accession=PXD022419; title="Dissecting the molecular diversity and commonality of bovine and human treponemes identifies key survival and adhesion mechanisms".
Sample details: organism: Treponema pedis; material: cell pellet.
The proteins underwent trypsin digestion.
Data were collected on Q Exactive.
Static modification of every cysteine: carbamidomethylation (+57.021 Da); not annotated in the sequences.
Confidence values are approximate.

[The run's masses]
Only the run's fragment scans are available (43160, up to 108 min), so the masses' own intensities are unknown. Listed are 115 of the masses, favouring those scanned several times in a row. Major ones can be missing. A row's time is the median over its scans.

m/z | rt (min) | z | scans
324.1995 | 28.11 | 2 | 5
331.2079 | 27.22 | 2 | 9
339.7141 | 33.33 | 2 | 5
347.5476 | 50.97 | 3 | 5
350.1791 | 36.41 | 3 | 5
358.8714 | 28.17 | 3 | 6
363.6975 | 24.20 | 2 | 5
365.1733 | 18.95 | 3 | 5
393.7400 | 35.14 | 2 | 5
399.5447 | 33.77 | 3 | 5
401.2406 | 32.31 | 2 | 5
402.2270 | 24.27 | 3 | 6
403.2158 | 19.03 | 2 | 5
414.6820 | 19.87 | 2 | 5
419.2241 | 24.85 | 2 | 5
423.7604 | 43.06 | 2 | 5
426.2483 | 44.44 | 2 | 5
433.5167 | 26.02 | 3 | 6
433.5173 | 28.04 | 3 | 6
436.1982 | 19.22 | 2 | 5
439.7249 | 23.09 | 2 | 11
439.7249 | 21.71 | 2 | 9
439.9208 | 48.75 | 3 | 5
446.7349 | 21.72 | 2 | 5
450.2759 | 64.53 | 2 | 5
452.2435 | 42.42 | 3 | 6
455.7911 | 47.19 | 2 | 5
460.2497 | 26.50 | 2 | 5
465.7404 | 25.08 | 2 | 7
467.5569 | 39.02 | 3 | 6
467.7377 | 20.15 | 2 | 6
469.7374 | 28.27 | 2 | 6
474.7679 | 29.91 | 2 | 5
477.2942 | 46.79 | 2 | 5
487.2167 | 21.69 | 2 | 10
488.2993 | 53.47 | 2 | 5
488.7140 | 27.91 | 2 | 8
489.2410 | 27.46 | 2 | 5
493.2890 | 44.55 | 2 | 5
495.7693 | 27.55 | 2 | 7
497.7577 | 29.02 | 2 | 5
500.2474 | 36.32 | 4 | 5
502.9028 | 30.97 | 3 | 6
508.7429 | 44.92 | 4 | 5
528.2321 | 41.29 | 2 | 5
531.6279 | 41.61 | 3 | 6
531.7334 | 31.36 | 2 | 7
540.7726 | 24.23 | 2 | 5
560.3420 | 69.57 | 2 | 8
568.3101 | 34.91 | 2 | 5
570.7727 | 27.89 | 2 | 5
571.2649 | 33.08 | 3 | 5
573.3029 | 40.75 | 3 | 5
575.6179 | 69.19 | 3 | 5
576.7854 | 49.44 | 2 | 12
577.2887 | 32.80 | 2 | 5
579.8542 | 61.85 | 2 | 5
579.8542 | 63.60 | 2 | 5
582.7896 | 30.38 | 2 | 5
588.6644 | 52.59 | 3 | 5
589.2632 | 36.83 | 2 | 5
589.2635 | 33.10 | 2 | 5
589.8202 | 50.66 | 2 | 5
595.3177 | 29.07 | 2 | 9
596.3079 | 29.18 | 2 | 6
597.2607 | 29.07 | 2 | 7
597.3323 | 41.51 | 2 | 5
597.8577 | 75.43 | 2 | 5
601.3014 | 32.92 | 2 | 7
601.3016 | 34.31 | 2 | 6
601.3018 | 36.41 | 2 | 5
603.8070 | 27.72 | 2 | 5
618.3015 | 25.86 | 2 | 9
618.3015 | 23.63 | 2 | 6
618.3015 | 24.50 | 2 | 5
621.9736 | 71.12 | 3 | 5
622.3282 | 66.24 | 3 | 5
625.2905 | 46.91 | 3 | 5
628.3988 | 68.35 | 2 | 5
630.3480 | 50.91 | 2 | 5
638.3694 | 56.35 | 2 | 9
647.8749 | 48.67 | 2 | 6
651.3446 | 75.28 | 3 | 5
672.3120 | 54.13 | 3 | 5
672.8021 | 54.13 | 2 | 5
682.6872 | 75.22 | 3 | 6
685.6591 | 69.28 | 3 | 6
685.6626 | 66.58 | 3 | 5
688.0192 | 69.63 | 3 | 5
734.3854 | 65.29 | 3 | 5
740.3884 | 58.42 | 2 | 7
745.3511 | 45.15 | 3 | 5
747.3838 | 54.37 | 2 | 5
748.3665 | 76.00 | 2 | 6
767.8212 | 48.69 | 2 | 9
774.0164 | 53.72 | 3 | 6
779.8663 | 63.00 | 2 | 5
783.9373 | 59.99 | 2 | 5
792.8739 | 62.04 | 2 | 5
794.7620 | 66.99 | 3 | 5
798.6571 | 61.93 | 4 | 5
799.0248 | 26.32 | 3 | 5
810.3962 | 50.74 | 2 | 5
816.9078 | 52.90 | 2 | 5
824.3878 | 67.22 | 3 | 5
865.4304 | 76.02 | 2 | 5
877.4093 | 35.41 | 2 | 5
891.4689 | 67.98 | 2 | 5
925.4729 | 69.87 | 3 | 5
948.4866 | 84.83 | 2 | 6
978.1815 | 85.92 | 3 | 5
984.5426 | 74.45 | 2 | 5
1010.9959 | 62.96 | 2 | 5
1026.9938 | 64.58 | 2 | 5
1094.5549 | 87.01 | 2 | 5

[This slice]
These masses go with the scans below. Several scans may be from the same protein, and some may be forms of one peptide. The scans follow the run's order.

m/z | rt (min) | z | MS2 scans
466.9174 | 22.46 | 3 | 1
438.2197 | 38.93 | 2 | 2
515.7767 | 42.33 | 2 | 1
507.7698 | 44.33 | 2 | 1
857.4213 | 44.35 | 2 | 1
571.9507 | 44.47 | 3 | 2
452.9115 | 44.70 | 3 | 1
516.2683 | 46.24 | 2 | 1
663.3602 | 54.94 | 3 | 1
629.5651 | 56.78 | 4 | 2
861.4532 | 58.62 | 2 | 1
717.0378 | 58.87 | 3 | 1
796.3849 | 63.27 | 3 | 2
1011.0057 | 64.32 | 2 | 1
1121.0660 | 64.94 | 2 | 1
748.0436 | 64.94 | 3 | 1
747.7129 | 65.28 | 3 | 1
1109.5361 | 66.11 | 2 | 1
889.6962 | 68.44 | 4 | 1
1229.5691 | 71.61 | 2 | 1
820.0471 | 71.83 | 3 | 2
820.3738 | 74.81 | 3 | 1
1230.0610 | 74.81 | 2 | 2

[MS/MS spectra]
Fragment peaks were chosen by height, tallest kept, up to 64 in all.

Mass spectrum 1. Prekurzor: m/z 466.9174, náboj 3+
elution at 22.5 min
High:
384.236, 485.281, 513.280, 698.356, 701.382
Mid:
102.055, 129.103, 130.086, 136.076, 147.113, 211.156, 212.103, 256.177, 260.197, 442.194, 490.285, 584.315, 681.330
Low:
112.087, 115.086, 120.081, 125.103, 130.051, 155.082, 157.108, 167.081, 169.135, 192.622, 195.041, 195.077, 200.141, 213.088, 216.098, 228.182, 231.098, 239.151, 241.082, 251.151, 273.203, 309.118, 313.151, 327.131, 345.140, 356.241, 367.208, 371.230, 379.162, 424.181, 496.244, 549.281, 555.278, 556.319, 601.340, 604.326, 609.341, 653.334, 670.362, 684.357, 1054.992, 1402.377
Ions assigned: 147.113: y1 +K, 260.197: y2 +I, 490.285: y4 +TE, 604.326: y5 +N, 701.382: y6 +P, 256.177: b2 +RV, 384.236: b3 +Q, 192.622: b3^2+, 513.280: b4 +E, 584.315: b5 +A, 698.356: b6 +N, 129.103: y1-H2O, 130.086: y1-NH3, 371.230: y3-H2O, 684.357: y6-NH3, 239.151: b2-NH3, 120.081: b2-NH3^2+, 367.208: b3-NH3, 681.330: b6-NH3, 228.182: a2, 356.241: a3, 485.281: a4, 556.319: a5, 670.362: a6, 212.103: NP internal, 213.088: TE-H2O internal, 216.098: NT internal, 231.098: TE internal, 313.151: PNT internal, 327.131: NTE-H2O internal, 345.140: NTE internal, 442.194: PNTE internal, 555.278: PNTEI internal, 102.055: imm(E), 112.087: imm(R-NH3)
Possible identities:
#1 RVQEANPNTEIK, confident, 99%

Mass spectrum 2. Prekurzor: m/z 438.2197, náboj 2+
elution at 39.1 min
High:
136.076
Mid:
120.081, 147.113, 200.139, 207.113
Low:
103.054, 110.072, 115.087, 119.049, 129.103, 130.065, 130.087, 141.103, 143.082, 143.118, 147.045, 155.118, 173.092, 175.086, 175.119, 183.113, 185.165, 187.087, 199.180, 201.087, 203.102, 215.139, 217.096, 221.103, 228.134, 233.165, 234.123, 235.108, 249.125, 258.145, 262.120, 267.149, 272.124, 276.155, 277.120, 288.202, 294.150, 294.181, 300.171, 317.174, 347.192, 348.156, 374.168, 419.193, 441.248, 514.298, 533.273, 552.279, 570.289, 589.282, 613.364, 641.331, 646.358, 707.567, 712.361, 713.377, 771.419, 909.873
Ions assigned: 147.113: y1 +K, 294.181: y2 +F, 441.248: y3 +F, 570.289: y4 +E, 641.331: y5 +A, 712.361: y6 +A, 235.108: b2 +YA, 129.103: y1-H2O, 130.087: y1-NH3, 552.279: y4-H2O, 217.096: b2-H2O, 207.113: a2, 115.087: AA-CO internal, 143.082: AA internal, 173.092: AE-CO internal, 201.087: AE internal, 249.125: EF-CO internal, 272.124: AAE internal, 277.120: EF internal, 348.156: AEF internal, 419.193: AAEF internal, 120.081: imm(F), 136.076: imm(Y)
Possible identities:
#1 YAAEFFK, confident, 99%

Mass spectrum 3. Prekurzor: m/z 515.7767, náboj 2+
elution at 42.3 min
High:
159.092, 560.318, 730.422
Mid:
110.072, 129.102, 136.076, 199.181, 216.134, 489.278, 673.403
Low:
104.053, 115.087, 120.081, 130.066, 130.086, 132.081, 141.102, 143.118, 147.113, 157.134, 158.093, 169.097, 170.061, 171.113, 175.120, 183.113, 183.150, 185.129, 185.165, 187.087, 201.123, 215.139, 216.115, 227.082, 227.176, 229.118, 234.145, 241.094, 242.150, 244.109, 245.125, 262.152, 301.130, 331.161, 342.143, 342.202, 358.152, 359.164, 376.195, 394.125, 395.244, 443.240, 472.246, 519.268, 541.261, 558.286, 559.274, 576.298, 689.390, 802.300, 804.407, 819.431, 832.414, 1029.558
Ions assigned: 175.120: y1 +R, 262.152: y2 +S, 376.195: y3 +N, 489.278: y4 +I, 560.318: y5 +A, 673.403: y6 +L, 730.422: y7 +G, 301.130: b3 +GGW, 358.152: b4 +G, 158.093: y1-NH3, 245.125: y2-NH3, 143.118: GL-CO internal, 157.134: LA-CO internal, 171.113: GL internal, 185.129: LA internal, 216.115: GW-CO internal, 242.150: GLA internal, 244.109: GW internal, 159.092: imm(W)
Possible identities:
#1 GGWGLAINSR, confident, 99%

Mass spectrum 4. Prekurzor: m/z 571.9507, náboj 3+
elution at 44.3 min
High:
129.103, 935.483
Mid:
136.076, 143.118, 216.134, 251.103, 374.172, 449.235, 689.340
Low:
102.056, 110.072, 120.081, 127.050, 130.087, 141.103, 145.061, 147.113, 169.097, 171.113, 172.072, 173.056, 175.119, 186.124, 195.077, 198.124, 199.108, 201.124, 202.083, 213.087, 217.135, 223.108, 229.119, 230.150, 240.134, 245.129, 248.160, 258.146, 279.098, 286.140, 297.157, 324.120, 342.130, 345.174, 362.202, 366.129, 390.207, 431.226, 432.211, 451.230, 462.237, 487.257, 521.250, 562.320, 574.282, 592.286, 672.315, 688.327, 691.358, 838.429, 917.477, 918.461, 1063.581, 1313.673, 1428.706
Ions assigned: 147.113: y1 +K, 248.160: y2 +T, 362.202: y3 +N, 449.235: y4 +S, 562.320: y5 +I, 691.358: y6 +E, 838.429: y7 +F, 935.483: y8 +P, 1063.581: y9 +K, 1313.673: y11 +YS, 1428.706: y12 +D, 173.056: b2 +DG, 286.140: b3 +I, 129.103: y1-H2O, 130.087: y1-NH3, 230.150: y2-H2O, 345.174: y3-NH3, 431.226: y4-H2O, 432.211: y4-NH3, 917.477: y8-H2O, 918.461: y8-NH3, 145.061: a2, 258.146: a3, 366.129: DYS internal, 374.172: PFE internal, 487.257: PFEI internal, 688.327: PFEISN internal, 102.056: imm(E), 120.081: imm(F), 136.076: imm(Y)
Possible identities:
#1 DGIDYSKPFEISNTK, confident, 99%

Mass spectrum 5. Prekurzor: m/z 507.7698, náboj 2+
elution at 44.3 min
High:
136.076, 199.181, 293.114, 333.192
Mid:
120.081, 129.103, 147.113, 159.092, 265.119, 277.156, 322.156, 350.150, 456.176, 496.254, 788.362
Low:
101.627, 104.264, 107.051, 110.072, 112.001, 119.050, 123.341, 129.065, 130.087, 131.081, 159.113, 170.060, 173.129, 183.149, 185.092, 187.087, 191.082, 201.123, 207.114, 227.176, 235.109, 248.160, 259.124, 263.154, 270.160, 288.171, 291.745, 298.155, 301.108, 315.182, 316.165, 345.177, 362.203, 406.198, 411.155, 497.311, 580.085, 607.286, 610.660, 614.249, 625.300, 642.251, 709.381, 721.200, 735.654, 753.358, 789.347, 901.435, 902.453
Ions assigned: 147.113: y1 +K, 333.192: y2 +W, 496.254: y3 +Y, 625.300: y4 +E, 788.362: y5 +Y, 901.435: y6 +I, 227.176: b2 +II, 129.103: y1-H2O, 130.087: y1-NH3, 315.182: y2-H2O, 316.165: y2-NH3, 607.286: y4-H2O, 199.181: a2, 265.119: YE-CO internal, 277.156: IY internal, 293.114: YE internal, 322.156: YW-CO internal, 350.150: YW internal, 406.198: IYE internal, 456.176: YEY internal, 136.076: imm(Y), 159.092: imm(W)
Possible identities:
#1 IIYEYWK, confident, 99%

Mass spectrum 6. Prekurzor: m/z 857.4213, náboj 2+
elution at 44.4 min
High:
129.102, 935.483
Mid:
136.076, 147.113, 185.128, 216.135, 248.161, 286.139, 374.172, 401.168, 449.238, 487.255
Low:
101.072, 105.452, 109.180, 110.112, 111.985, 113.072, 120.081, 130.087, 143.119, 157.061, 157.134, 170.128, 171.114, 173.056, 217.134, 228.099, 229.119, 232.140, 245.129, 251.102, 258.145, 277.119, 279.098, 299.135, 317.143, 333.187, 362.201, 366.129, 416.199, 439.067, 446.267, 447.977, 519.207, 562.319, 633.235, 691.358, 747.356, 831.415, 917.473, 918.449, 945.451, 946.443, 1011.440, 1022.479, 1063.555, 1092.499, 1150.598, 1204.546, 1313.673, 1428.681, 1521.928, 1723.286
The same neutral mass as scan 4, at another charge and at about the same time. Shared peaks include scan 4's y2, y3, y4, y5, y6, y8, y11 and y12.
Ions assigned: 147.113: y1 +K, 248.161: y2 +T, 362.201: y3 +N, 449.238: y4 +S, 562.319: y5 +I, 691.358: y6 +E, 935.483: y8 +PF, 1150.598: y10 +SK, 1313.673: y11 +Y, 1428.681: y12 +D, 173.056: b2 +DG, 286.139: b3 +I, 401.168: b4 +D, 129.102: y1-H2O, 130.087: y1-NH3, 917.473: y8-H2O, 918.449: y8-NH3, 258.145: a3, 143.119: GI-CO internal, 171.114: GI internal, 216.135: SK internal, 217.134: PF-CO internal, 229.119: ID internal, 245.129: PF internal, 251.102: YS internal, 277.119: FE internal, 279.098: DY internal, 366.129: DYS internal, 374.172: PFE internal, 487.255: PFEI internal, 120.081: imm(F), 136.076: imm(Y)
Possible identities:
#1 DGIDYSKPFEISNTK, confident, 99%

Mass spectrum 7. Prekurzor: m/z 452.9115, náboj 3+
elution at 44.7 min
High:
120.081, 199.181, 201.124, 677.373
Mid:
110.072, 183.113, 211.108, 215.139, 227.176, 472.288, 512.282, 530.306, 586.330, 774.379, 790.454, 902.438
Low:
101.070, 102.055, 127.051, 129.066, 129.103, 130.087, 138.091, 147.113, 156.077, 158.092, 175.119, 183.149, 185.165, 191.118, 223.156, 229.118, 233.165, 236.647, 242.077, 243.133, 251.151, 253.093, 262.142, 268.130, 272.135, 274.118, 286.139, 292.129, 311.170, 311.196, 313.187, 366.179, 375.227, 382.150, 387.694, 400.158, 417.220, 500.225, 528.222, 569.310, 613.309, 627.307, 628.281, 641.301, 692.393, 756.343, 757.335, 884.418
Ions assigned: 147.113: y1 +K, 262.142: y2 +D, 375.227: y3 +L, 512.282: y4 +H, 627.307: y5 +D, 774.379: y6 +F, 387.694: y6^2+, 902.438: y8 +GA, 227.176: b2 +LI, 129.103: y1-H2O, 130.087: y1-NH3, 199.181: a2, 101.070: GA-CO internal, 129.066: GA internal, 201.124: EV-CO internal, 211.108: EV-H2O internal, 215.139: IE-CO internal, 223.156: HL-CO internal, 229.118: EV internal, 243.133: IE internal, 251.151: HL internal, 253.093: DH internal, 268.130: EVG-H2O internal, 286.139: EVG internal, 366.179: DHL internal, 102.055: imm(E), 110.072: imm(H), 120.081: imm(F)
Possible identities:
#1 LIEVGAFDHLDK, confident, 99%

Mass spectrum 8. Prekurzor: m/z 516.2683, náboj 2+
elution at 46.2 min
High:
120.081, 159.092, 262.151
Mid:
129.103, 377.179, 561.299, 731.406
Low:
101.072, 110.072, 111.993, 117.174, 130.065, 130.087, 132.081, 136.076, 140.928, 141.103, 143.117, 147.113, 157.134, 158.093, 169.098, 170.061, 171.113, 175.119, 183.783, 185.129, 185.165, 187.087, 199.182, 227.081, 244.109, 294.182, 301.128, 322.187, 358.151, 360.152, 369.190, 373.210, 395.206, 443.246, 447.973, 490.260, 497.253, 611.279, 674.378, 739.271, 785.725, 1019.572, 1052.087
Against scan 3, this peptide measures about 0.98 Da heavier. Recurring here: scan 3's b3, b4, y1 and y2. Moved by the same mass: that scan's y3 to 377.179, y4 to 490.260, y5 to 561.299, y6 to 674.378, y7 to 731.406.
Ions assigned: 175.119: y1 +R, 262.151: y2 +S, 377.179: y3 +N(+0.98), 490.260: y4 +I, 561.299: y5 +A, 674.378: y6 +L, 731.406: y7 +G, 301.128: b3 +GGW, 358.151: b4 +G, 158.093: y1-NH3, 360.152: y3-NH3, 143.117: GL-CO internal, 157.134: LA-CO internal, 171.113: GL internal, 185.129: LA internal, 244.109: GW internal, 159.092: imm(W)
Possible identities:
#1 GGWGLAIN(+0.98)SR, confident, 99%

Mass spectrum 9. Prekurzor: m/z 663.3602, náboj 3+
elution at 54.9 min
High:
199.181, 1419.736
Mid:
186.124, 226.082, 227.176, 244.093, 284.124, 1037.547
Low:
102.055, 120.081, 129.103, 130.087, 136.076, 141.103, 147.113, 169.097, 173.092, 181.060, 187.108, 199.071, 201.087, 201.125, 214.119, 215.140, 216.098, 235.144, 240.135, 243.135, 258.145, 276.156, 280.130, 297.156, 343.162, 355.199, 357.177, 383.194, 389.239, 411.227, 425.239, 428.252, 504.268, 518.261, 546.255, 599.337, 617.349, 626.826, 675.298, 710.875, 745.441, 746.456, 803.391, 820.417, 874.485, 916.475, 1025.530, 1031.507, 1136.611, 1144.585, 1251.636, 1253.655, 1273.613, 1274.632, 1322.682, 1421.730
Ions assigned: 147.113: y1 +K, 276.156: y2 +E, 389.239: y3 +L, 504.268: y4 +D, 617.349: y5 +L, 745.441: y6 +K, 874.485: y7 +E, 1037.547: y8 +Y, 1136.611: y9 +V, 1251.636: y10 +D, 1322.682: y11 +A, 1419.736: y12 +P, 227.176: b2 +IL, 129.103: y1-H2O, 130.087: y1-NH3, 258.145: y2-H2O, 599.337: y5-H2O, 199.181: a2, 141.103: PA-CO internal, 169.097: PA internal, 186.124: NV-CO internal, 214.119: NV internal, 215.140: LE-CO internal, 216.098: EN-CO internal, 226.082: EN-H2O internal, 243.135: LE internal, 244.093: EN internal, 284.124: PAD internal, 343.162: ENV internal, 357.177: LEN internal, 383.194: VPAD internal, 546.255: PADVY internal, 675.298: PADVYE internal, 102.055: imm(E), 136.076: imm(Y)
Possible identities:
#1 ILENVPADVYEKLDLEK, confident, 99%

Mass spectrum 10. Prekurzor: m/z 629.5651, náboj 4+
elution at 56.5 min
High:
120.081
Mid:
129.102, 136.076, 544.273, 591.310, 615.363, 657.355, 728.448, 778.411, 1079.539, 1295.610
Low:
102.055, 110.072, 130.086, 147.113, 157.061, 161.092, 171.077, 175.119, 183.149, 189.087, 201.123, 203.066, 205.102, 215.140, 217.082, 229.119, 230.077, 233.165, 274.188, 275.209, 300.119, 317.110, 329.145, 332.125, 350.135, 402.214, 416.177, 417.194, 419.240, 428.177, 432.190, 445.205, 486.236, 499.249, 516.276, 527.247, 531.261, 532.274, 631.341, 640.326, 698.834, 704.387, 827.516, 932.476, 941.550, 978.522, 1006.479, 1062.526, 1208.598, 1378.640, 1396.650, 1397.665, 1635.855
Ions assigned: 147.113: y1 +K, 275.209: y2 +K, 591.310: y5 +SND, 704.387: y6 +L, 932.476: y8 +NN, 1079.539: y9 +F, 1208.598: y10 +E, 1295.610: y11 +S, 1396.650: y12 +T, 698.834: y12^2+, 445.205: b4, 544.273: b5 +V, 657.355: b6 +L, 1006.479: b9 +FSD, 129.102: y1-H2O, 130.086: y1-NH3, 1062.526: y9-NH3, 1378.640: y12-H2O, 428.177: b4-NH3, 527.247: b5-NH3, 640.326: b6-NH3, 516.276: a5, 161.092: TS-CO internal, 171.077: TS-H2O internal, 189.087: TS internal, 201.123: LS internal, 203.066: SD internal, 215.140: IT internal, 217.082: SE internal, 229.119: DI internal, 230.077: DN internal, 317.110: SDN internal, 329.145: DNV internal, 332.125: FSD-H2O internal, 350.135: FSD internal, 416.177: SDNV internal, 417.194: SDIT internal, 102.055: imm(E), 120.081: imm(F), 1397.665: y12 13C
Possible identities:
#1 KSDNVLFSDITSEFNNLSNDKK, confident, 99%
Probable co-eluting peptide: LGM(+15.99)NVIPVPFR, charge 2, m/z 629.85; its peaks: 175.119: y1, 419.240: y3, 432.190: b4, 531.261: b5, 615.363: y5, 728.448: y6, 827.516: y7, 941.550: y8

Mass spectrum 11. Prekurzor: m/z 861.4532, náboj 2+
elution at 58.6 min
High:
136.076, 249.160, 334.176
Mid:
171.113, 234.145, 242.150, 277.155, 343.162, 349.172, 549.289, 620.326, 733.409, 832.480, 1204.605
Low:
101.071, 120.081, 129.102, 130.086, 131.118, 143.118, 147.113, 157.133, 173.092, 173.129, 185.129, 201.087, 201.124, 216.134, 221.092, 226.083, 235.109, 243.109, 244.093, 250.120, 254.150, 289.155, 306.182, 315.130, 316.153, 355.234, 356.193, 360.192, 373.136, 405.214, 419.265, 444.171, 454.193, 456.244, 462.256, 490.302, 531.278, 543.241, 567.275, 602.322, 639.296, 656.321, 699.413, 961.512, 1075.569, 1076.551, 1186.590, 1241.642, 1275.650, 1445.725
Ions assigned: 147.113: y1 +K, 234.145: y2 +S, 349.172: y3 +D, 462.256: y4 +I, 549.289: y5 +S, 620.326: y6 +A, 733.409: y7 +L, 832.480: y8 +V, 961.512: y9 +E, 1075.569: y10 +N, 1204.605: y11 +E, 1275.650: y12 +A, 277.155: b2 +LY, 334.176: b3 +G, 129.102: y1-H2O, 130.086: y1-NH3, 216.134: y2-H2O, 531.278: y5-H2O, 1186.590: y11-H2O, 249.160: a2, 306.182: a3, 143.118: GL-CO internal, 157.133: LA-CO internal, 171.113: GL internal, 173.092: AE-CO internal, 173.129: SI-CO internal, 185.129: LA internal, 201.087: AE internal, 201.124: SI internal, 221.092: YG internal, 226.083: EN-H2O internal, 242.150: GLA internal, 244.093: EN internal, 315.130: AEN internal, 316.153: SID internal, 343.162: NEV internal, 373.136: ENE internal, 405.214: YGLA internal, 444.171: AENE internal, 456.244: NEVL internal, 136.076: imm(Y)
Possible identities:
#1 LYGLAENEVLASIDSK, confident, 99%

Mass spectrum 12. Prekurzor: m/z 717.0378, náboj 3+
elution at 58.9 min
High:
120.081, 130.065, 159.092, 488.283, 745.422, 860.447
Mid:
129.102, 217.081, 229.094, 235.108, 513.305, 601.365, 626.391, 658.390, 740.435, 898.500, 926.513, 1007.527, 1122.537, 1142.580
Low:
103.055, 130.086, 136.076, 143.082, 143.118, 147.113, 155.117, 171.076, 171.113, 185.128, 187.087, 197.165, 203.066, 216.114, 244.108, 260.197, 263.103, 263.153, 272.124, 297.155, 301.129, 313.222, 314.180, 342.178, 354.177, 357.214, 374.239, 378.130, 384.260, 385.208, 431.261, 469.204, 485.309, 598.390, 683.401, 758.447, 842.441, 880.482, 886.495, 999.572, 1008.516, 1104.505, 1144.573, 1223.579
Ions assigned: 147.113: y1 +K, 260.197: y2 +L, 374.239: y3 +N, 431.261: y4 +G, 488.283: y5 +G, 601.365: y6 +L, 658.390: y7 +G, 745.422: y8 +S, 860.447: y9 +D, 1007.527: y10 +F, 1122.537: y11 +D, 1223.579: y12 +T, 313.222: b3 +KLA, 384.260: b4 +A, 513.305: b5 +E, 626.391: b6 +L, 683.401: b7 +G, 740.435: b8 +G, 926.513: b9 +W, 1142.580: b11 +TD, 129.102: y1-H2O, 130.086: y1-NH3, 357.214: y3-NH3, 842.441: y9-H2O, 485.309: a5, 598.390: a6, 143.082: AA internal, 143.118: LG-CO internal, 171.113: LG internal, 185.128: LA internal, 203.066: DS internal, 216.114: GW-CO internal, 217.081: TD internal, 229.094: GGN internal, 235.108: DF-CO internal, 244.108: GW internal, 263.103: DF internal, 272.124: AAE internal, 301.129: GGW internal, 342.178: LGGN internal, 378.130: DFD internal, 385.208: LAAE internal, 120.081: imm(F), 159.092: imm(W)
Possible identities:
#1 KLAAELGGWTDFDSGLGGNLK, confident, 99%

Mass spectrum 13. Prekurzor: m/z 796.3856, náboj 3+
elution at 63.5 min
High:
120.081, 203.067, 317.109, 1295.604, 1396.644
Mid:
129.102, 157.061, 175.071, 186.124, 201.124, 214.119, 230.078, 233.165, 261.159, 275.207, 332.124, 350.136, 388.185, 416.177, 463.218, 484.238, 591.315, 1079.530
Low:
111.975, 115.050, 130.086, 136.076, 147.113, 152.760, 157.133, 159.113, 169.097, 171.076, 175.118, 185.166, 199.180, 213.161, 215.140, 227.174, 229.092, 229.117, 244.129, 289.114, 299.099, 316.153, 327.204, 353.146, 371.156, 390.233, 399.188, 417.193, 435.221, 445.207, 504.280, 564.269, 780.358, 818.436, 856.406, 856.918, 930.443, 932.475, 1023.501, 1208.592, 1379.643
Relative to scan 10, this peptide measures about 128.10 Da lighter. Shared peaks include that scan's y1, y2, y5, y8, y9, y10, y11 and y12. Moved by the same mass: that scan's b4 to 317.109 (b3 here), b5 to 416.177 (b4 here).
Ions assigned: 147.113: y1 +K, 275.207: y2 +K, 390.233: y3 +D, 504.280: y4 +N, 591.315: y5 +S, 818.436: y7 +NL, 932.475: y8 +N, 1079.530: y9 +F, 1208.592: y10 +E, 1295.604: y11 +S, 1396.644: y12 +T, 856.406: y15^2+ +SDI, 203.067: b2 +SD, 317.109: b3 +N, 416.177: b4 +V, 129.102: y1-H2O, 130.086: y1-NH3, 244.129: y4-NH3^2+, 1379.643: y12-NH3, 299.099: b3-H2O, 175.071: a2, 289.114: a3, 388.185: a4, 185.166: VL-CO internal, 186.124: NV-CO internal, 201.124: LS internal, 213.161: VL internal, 214.119: NV internal, 215.140: IT internal, 229.092: NN internal, 229.117: DI internal, 230.078: DN internal, 233.165: LF-CO internal, 261.159: LF internal, 316.153: SDI internal, 327.204: NVL internal, 332.124: FSD-H2O internal, 350.136: FSD internal, 445.207: SNDK internal, 463.218: LFSD internal, 120.081: imm(F)
Possible identities:
#1 SDNVLFSDITSEFNNLSNDKK, confident, 99%

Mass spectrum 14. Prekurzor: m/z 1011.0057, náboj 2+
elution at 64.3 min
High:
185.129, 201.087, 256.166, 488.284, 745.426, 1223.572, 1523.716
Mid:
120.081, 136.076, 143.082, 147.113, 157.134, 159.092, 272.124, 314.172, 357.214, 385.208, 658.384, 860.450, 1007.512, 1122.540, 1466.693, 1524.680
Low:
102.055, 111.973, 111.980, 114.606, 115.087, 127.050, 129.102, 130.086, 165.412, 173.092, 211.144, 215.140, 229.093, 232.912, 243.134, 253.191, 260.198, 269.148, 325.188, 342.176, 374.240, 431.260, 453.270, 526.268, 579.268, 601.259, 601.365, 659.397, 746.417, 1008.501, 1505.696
Compared with scan 12, this peptide measures about 128.09 Da lighter. Shared peaks include scan 12's y5, y6, y7, y8, y9, y10, y11 and y12. Shifted by that mass: scan 12's b3 to 185.129 (b2 here), b4 to 256.166 (b3 here), b5 to 385.208 (b4 here).
Ions assigned: 147.113: y1 +K, 260.198: y2 +L, 374.240: y3 +N, 431.260: y4 +G, 488.284: y5 +G, 601.365: y6 +L, 658.384: y7 +G, 745.426: y8 +S, 860.450: y9 +D, 1007.512: y10 +F, 1122.540: y11 +D, 1223.572: y12 +T, 1466.693: y14 +GW, 1523.716: y15 +G, 185.129: b2 +LA, 256.166: b3 +A, 385.208: b4 +E, 129.102: y1-H2O, 130.086: y1-NH3, 357.214: y3-NH3, 1505.696: y15-H2O, 157.134: a2, 115.087: AA-CO internal, 143.082: AA internal, 173.092: AE-CO internal, 201.087: AE internal, 215.140: EL-CO internal, 229.093: GGN internal, 243.134: EL internal, 272.124: AAE internal, 314.172: AEL internal, 342.176: LGGN internal, 102.055: imm(E), 120.081: imm(F), 159.092: imm(W)
Possible identities:
#1 LAAELGGWTDFDSGLGGNLK, confident, 99%

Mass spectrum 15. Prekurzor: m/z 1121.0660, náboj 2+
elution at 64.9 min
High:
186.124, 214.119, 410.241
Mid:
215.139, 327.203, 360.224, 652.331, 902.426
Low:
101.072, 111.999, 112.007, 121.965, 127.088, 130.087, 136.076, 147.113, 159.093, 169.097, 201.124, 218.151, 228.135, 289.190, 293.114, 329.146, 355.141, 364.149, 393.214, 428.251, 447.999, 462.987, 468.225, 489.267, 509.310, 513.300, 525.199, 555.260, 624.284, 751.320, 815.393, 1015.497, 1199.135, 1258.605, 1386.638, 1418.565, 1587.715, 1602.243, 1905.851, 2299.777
Ions assigned: 147.113: y1 +K, 218.151: y2 +A, 289.190: y3 +A, 360.224: y4 +A, 489.267: y5 +E, 652.331: y6 +Y, 815.393: y7 +Y, 902.426: y8 +S, 1258.605: y11 +GWI, 214.119: b2 +NV, 327.203: b3 +L, 428.251: b4 +T, 130.087: y1-NH3, 201.124: y2-NH3, 410.241: b4-H2O, 509.310: b5-H2O, 186.124: a2, 215.139: LT internal, 228.135: VQ internal, 293.114: YE internal, 329.146: QAE internal, 364.149: YEA internal, 101.072: imm(Q), 136.076: imm(Y), 159.093: imm(W)
Possible identities:
#1 NVLTVQAEQGWISYYEAAAK, confident, 99%

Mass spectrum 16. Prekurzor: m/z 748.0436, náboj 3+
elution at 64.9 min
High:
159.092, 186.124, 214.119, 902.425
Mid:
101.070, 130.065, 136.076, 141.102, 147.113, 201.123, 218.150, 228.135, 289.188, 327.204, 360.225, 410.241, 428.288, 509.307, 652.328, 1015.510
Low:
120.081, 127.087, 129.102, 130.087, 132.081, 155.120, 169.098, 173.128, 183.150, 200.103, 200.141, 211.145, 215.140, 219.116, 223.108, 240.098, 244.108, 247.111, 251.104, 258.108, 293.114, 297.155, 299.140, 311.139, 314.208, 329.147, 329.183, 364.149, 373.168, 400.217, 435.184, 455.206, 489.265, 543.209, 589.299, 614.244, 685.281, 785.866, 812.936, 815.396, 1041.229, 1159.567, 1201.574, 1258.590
Ions assigned: 147.113: y1 +K, 218.150: y2 +A, 289.188: y3 +A, 360.225: y4 +A, 489.265: y5 +E, 652.328: y6 +Y, 815.396: y7 +Y, 902.425: y8 +S, 1015.510: y9 +I, 1201.574: y10 +W, 1258.590: y11 +G, 214.119: b2 +NV, 327.204: b3 +L, 129.102: y1-H2O, 130.087: y1-NH3, 200.141: y2-H2O, 201.123: y2-NH3, 410.241: b4-H2O, 509.307: b5-H2O, 186.124: a2, 200.103: QA internal, 215.140: LT internal, 223.108: SY-CO internal, 228.135: VQ internal, 240.098: EQ-H2O internal, 244.108: GW internal, 251.104: SY internal, 258.108: EQ internal, 293.114: YE internal, 314.208: VLT internal, 329.147: QAE internal, 329.183: TVQ internal, 364.149: YEA internal, 400.217: TVQA internal, 435.184: YEAA internal, 543.209: SYYE internal, 101.070: imm(Q), 136.076: imm(Y), 159.092: imm(W)
Possible identities:
#1 NVLTVQAEQGWISYYEAAAK isolated at M+1, tentative, 60%
#2 NVLTVQ(+0.98)AEQGWISYYEAAAK, doubtful, 20%
#3 NVLTVQAEQ(+0.98)GWISYYEAAAK, doubtful, 15%
Deamidation and a 13C precursor both add about 1 Da.

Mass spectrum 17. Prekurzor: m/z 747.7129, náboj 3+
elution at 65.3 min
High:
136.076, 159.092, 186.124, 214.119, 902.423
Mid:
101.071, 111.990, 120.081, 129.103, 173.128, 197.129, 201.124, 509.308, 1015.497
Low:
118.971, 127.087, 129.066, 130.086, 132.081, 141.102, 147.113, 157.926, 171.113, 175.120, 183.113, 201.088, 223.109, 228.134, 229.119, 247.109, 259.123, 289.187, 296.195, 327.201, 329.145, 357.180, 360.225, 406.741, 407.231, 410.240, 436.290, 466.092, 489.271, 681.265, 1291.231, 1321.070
Same neutral mass as scan 15, at another charge and at about the same time. Shared peaks include that scan's b2, b3, y1, y3, y4, y5 and y8.
Ions assigned: 147.113: y1 +K, 289.187: y3 +AA, 360.225: y4 +A, 489.271: y5 +E, 902.423: y8 +SYY, 1015.497: y9 +I, 214.119: b2 +NV, 327.201: b3 +L, 129.103: y1-H2O, 130.086: y1-NH3, 201.124: y2-NH3, 410.240: b4-H2O, 509.308: b5-H2O, 186.124: a2, 201.088: AE internal, 228.134: VQ internal, 329.145: QAE internal, 101.071: imm(Q), 136.076: imm(Y), 159.092: imm(W)
Possible identities:
#1 NVLTVQAEQGWISYYEAAAK, fairly confident, 90%

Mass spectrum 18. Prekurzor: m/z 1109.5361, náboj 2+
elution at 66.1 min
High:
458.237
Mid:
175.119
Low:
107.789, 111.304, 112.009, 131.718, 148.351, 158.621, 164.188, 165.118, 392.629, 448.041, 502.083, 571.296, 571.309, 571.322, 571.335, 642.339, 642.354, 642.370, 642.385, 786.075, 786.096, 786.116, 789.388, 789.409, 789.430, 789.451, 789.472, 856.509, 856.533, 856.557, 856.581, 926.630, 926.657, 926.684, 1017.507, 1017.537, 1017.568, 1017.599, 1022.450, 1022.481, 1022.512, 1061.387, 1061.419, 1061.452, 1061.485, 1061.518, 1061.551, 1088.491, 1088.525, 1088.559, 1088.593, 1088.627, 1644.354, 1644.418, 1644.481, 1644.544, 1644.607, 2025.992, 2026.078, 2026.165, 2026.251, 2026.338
Ions assigned: 175.119: y1 +R, 458.237: y4 +PAD, 571.322: y5 +I, 642.354: y6 +A, 789.430: y7 +F, 1017.537: y9 +DL, 1088.559: y10 +A
Possible identities:
#1 IDATDASNQDVADLFAIPADR, fairly confident, 90%

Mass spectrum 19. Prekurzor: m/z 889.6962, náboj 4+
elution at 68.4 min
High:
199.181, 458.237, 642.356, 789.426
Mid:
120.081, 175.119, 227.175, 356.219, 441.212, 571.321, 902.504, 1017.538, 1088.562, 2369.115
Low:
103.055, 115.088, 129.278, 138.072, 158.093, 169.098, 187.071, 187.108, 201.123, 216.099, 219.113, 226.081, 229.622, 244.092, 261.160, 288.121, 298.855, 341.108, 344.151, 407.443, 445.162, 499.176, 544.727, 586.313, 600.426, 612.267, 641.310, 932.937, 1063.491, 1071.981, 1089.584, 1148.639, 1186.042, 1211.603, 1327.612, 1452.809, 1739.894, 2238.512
Compared with scan 18, the neutral mass is about 1337.70 Da heavier. Recurring here: scan 18's y1, y4, y5, y6, y7, y9 and y10.
Ions assigned: 175.119: y1 +R, 458.237: y4 +PAD, 229.622: y4^2+, 571.321: y5 +I, 642.356: y6 +A, 789.426: y7 +F, 902.504: y8 +L, 1017.538: y9 +D, 1088.562: y10 +A, 227.175: b2 +LI, 356.219: b3 +E, 2369.115: b22, 158.093: y1-NH3, 441.212: y4-NH3, 199.181: a2, 169.098: PA internal, 187.071: DA internal, 216.099: QD-CO internal, 219.113: AF internal, 244.092: QD internal, 261.160: LF internal, 288.121: DAT internal, 120.081: imm(F)
Possible identities:
#1 LIEVGAFDHLDKIDATDASNQDVADLFAIPADR, fairly confident, 90%

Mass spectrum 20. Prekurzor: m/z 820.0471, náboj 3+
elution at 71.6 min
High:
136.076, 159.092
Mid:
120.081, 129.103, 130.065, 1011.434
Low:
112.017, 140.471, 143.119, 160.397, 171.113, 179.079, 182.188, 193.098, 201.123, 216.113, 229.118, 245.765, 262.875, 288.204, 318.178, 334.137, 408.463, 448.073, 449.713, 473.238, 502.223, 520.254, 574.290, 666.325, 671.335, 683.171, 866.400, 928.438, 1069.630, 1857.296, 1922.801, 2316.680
Ions assigned: 318.178: y3 +GNK, 666.325: y6 +FSN, 1011.434: y9 +DTE, 574.290: b5, 671.335: b6 +P, 928.438: b9 +EAG, 129.103: y1-H2O, 502.223: y5-NH3, 171.113: a2, 201.123: ID-CO internal, 229.118: ID internal, 473.238: PLFD internal, 520.254: WGYI internal, 120.081: imm(F), 136.076: imm(Y), 159.092: imm(W)
Possible identities:
#1 TPLFDPEAGWGYIDTEFSNGNK, fairly confident, 90%

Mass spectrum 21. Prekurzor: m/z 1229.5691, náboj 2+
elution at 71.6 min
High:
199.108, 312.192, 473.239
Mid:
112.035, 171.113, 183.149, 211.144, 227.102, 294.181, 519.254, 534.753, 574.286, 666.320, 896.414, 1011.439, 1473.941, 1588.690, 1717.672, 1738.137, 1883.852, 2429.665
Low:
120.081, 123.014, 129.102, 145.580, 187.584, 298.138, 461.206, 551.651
The same neutral mass as scan 20, at another charge and at about the same time. Recurring here: that scan's b5, y6 and y9.
Ions assigned: 519.254: y5, 666.320: y6 +F, 896.414: y8 +TE, 1011.439: y9 +D, 199.108: b2 +TP, 312.192: b3 +L, 574.286: b5 +FD, 129.102: y1-H2O, 294.181: b3-H2O, 171.113: a2, 183.149: PL-CO internal, 211.144: PL internal, 227.102: PE internal, 298.138: PEA internal, 473.239: PLFD internal, 120.081: imm(F)
Possible identities:
#1 TPLFDPEAGWGYIDTEFSNGNK, fairly confident, 90%

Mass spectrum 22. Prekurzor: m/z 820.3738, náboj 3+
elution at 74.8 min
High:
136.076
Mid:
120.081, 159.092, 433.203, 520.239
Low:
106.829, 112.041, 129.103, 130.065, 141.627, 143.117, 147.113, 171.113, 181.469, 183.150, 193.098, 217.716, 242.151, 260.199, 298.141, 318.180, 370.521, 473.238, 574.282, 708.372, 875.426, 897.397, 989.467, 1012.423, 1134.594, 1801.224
Compared with scan 21, the neutral mass is about 0.98 Da heavier. Recurring here: that scan's b5. Moved by the same mass: scan 21's y5 to 520.239, y8 to 897.397, y9 to 1012.423.
Ions assigned: 147.113: y1 +K, 318.180: y3 +GN, 433.203: y4 +N(+0.98), 520.239: y5 +S, 897.397: y8 +TEF, 1012.423: y9 +D, 574.282: b5, 129.103: y1-H2O, 171.113: a2, 298.141: PEA internal, 473.238: PLFD internal, 120.081: imm(F), 136.076: imm(Y), 159.092: imm(W)
Possible identities:
#1 TPLFDPEAGWGYIDTEFSN(+0.98)GNK, fairly confident, 85%

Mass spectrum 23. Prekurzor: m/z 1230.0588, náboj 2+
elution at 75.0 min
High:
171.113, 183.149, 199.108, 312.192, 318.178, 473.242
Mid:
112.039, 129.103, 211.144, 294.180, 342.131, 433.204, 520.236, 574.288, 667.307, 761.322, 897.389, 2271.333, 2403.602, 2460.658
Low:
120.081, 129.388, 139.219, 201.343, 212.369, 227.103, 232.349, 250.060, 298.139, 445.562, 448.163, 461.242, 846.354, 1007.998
Same neutral mass as scan 22, at another charge and at about the same time. The peaks in common include scan 22's b5, y3, y4, y5 and y8.
Ions assigned: 318.178: y3 +GNK, 433.204: y4 +N(+0.98), 520.236: y5 +S, 667.307: y6 +F, 897.389: y8 +TE, 199.108: b2 +TP, 312.192: b3 +L, 574.288: b5 +FD, 129.103: y1-H2O, 294.180: b3-H2O, 171.113: a2, 183.149: PL-CO internal, 211.144: PL internal, 227.103: PE internal, 298.139: PEA internal, 342.131: DPE internal, 473.242: PLFD internal, 120.081: imm(F)
Possible identities:
#1 TPLFDPEAGWGYIDTEFSN(+0.98)GNK, fairly confident, 90%

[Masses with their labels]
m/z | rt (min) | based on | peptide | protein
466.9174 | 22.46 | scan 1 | RVQEANPNTEIK | Family 1 extracellular solute-binding protein (S5ZWW4)
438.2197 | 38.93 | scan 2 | YAAEFFK | Family 1 extracellular solute-binding protein (S5ZWW4)
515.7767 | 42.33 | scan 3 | GGWGLAINSR | Family 1 extracellular solute-binding protein (S5ZWW4)
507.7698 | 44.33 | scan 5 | IIYEYWK | Family 1 extracellular solute-binding protein (S5ZWW4)
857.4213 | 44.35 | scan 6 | DGIDYSKPFEISNTK | Family 1 extracellular solute-binding protein (S5ZWW4)
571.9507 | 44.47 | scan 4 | DGIDYSKPFEISNTK | Family 1 extracellular solute-binding protein (S5ZWW4)
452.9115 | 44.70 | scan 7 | LIEVGAFDHLDK | Family 1 extracellular solute-binding protein (S5ZWW4)
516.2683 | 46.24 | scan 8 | GGWGLAIN(+0.98)SR | Family 1 extracellular solute-binding protein (S5ZWW4)
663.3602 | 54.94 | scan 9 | ILENVPADVYEKLDLEK | Family 1 extracellular solute-binding protein (S5ZWW4)
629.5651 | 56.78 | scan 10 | KSDNVLFSDITSEFNNLSNDKK | Family 1 extracellular solute-binding protein (S5ZWW4)
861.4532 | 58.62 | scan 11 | LYGLAENEVLASIDSK | Family 1 extracellular solute-binding protein (S5ZWW4)
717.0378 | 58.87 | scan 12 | KLAAELGGWTDFDSGLGGNLK | Family 1 extracellular solute-binding protein (S5ZWW4)
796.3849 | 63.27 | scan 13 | SDNVLFSDITSEFNNLSNDKK | Family 1 extracellular solute-binding protein (S5ZWW4)
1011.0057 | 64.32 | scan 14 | LAAELGGWTDFDSGLGGNLK | Family 1 extracellular solute-binding protein (S5ZWW4)
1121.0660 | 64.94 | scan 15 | NVLTVQAEQGWISYYEAAAK | Family 1 extracellular solute-binding protein (S5ZWW4)
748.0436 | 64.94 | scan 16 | NVLTVQAEQGWISYYEAAAK isolated at M+1 (uncertain) | Family 1 extracellular solute-binding protein (S5ZWW4)
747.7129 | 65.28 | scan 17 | NVLTVQAEQGWISYYEAAAK | Family 1 extracellular solute-binding protein (S5ZWW4)
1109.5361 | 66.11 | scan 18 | IDATDASNQDVADLFAIPADR | Family 1 extracellular solute-binding protein (S5ZWW4)
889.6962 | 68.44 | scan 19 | LIEVGAFDHLDKIDATDASNQDVADLFAIPADR | Family 1 extracellular solute-binding protein (S5ZWW4)
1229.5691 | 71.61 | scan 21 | TPLFDPEAGWGYIDTEFSNGNK | Family 1 extracellular solute-binding protein (S5ZWW4)
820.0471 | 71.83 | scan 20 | TPLFDPEAGWGYIDTEFSNGNK | Family 1 extracellular solute-binding protein (S5ZWW4)
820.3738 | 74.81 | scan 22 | TPLFDPEAGWGYIDTEFSN(+0.98)GNK | Family 1 extracellular solute-binding protein (S5ZWW4)
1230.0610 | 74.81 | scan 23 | TPLFDPEAGWGYIDTEFSN(+0.98)GNK | Family 1 extracellular solute-binding protein (S5ZWW4)

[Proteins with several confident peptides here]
- Scans 1, 2, 3, 4, 5, 6, 7, 8, 9, 10, 11, 12, 13, 14, 15, 16, 17, 18, 19, 20, 21, 22 and 23: 16 peptides of Family 1 extracellular solute-binding protein (TPE_2451, S5ZWW4, Treponema pedis). These scans cover residues 36-137, 164-178, 208-229, 234-240, 247-268, 310-319, 342-348 and 353-369 of its 436 residues.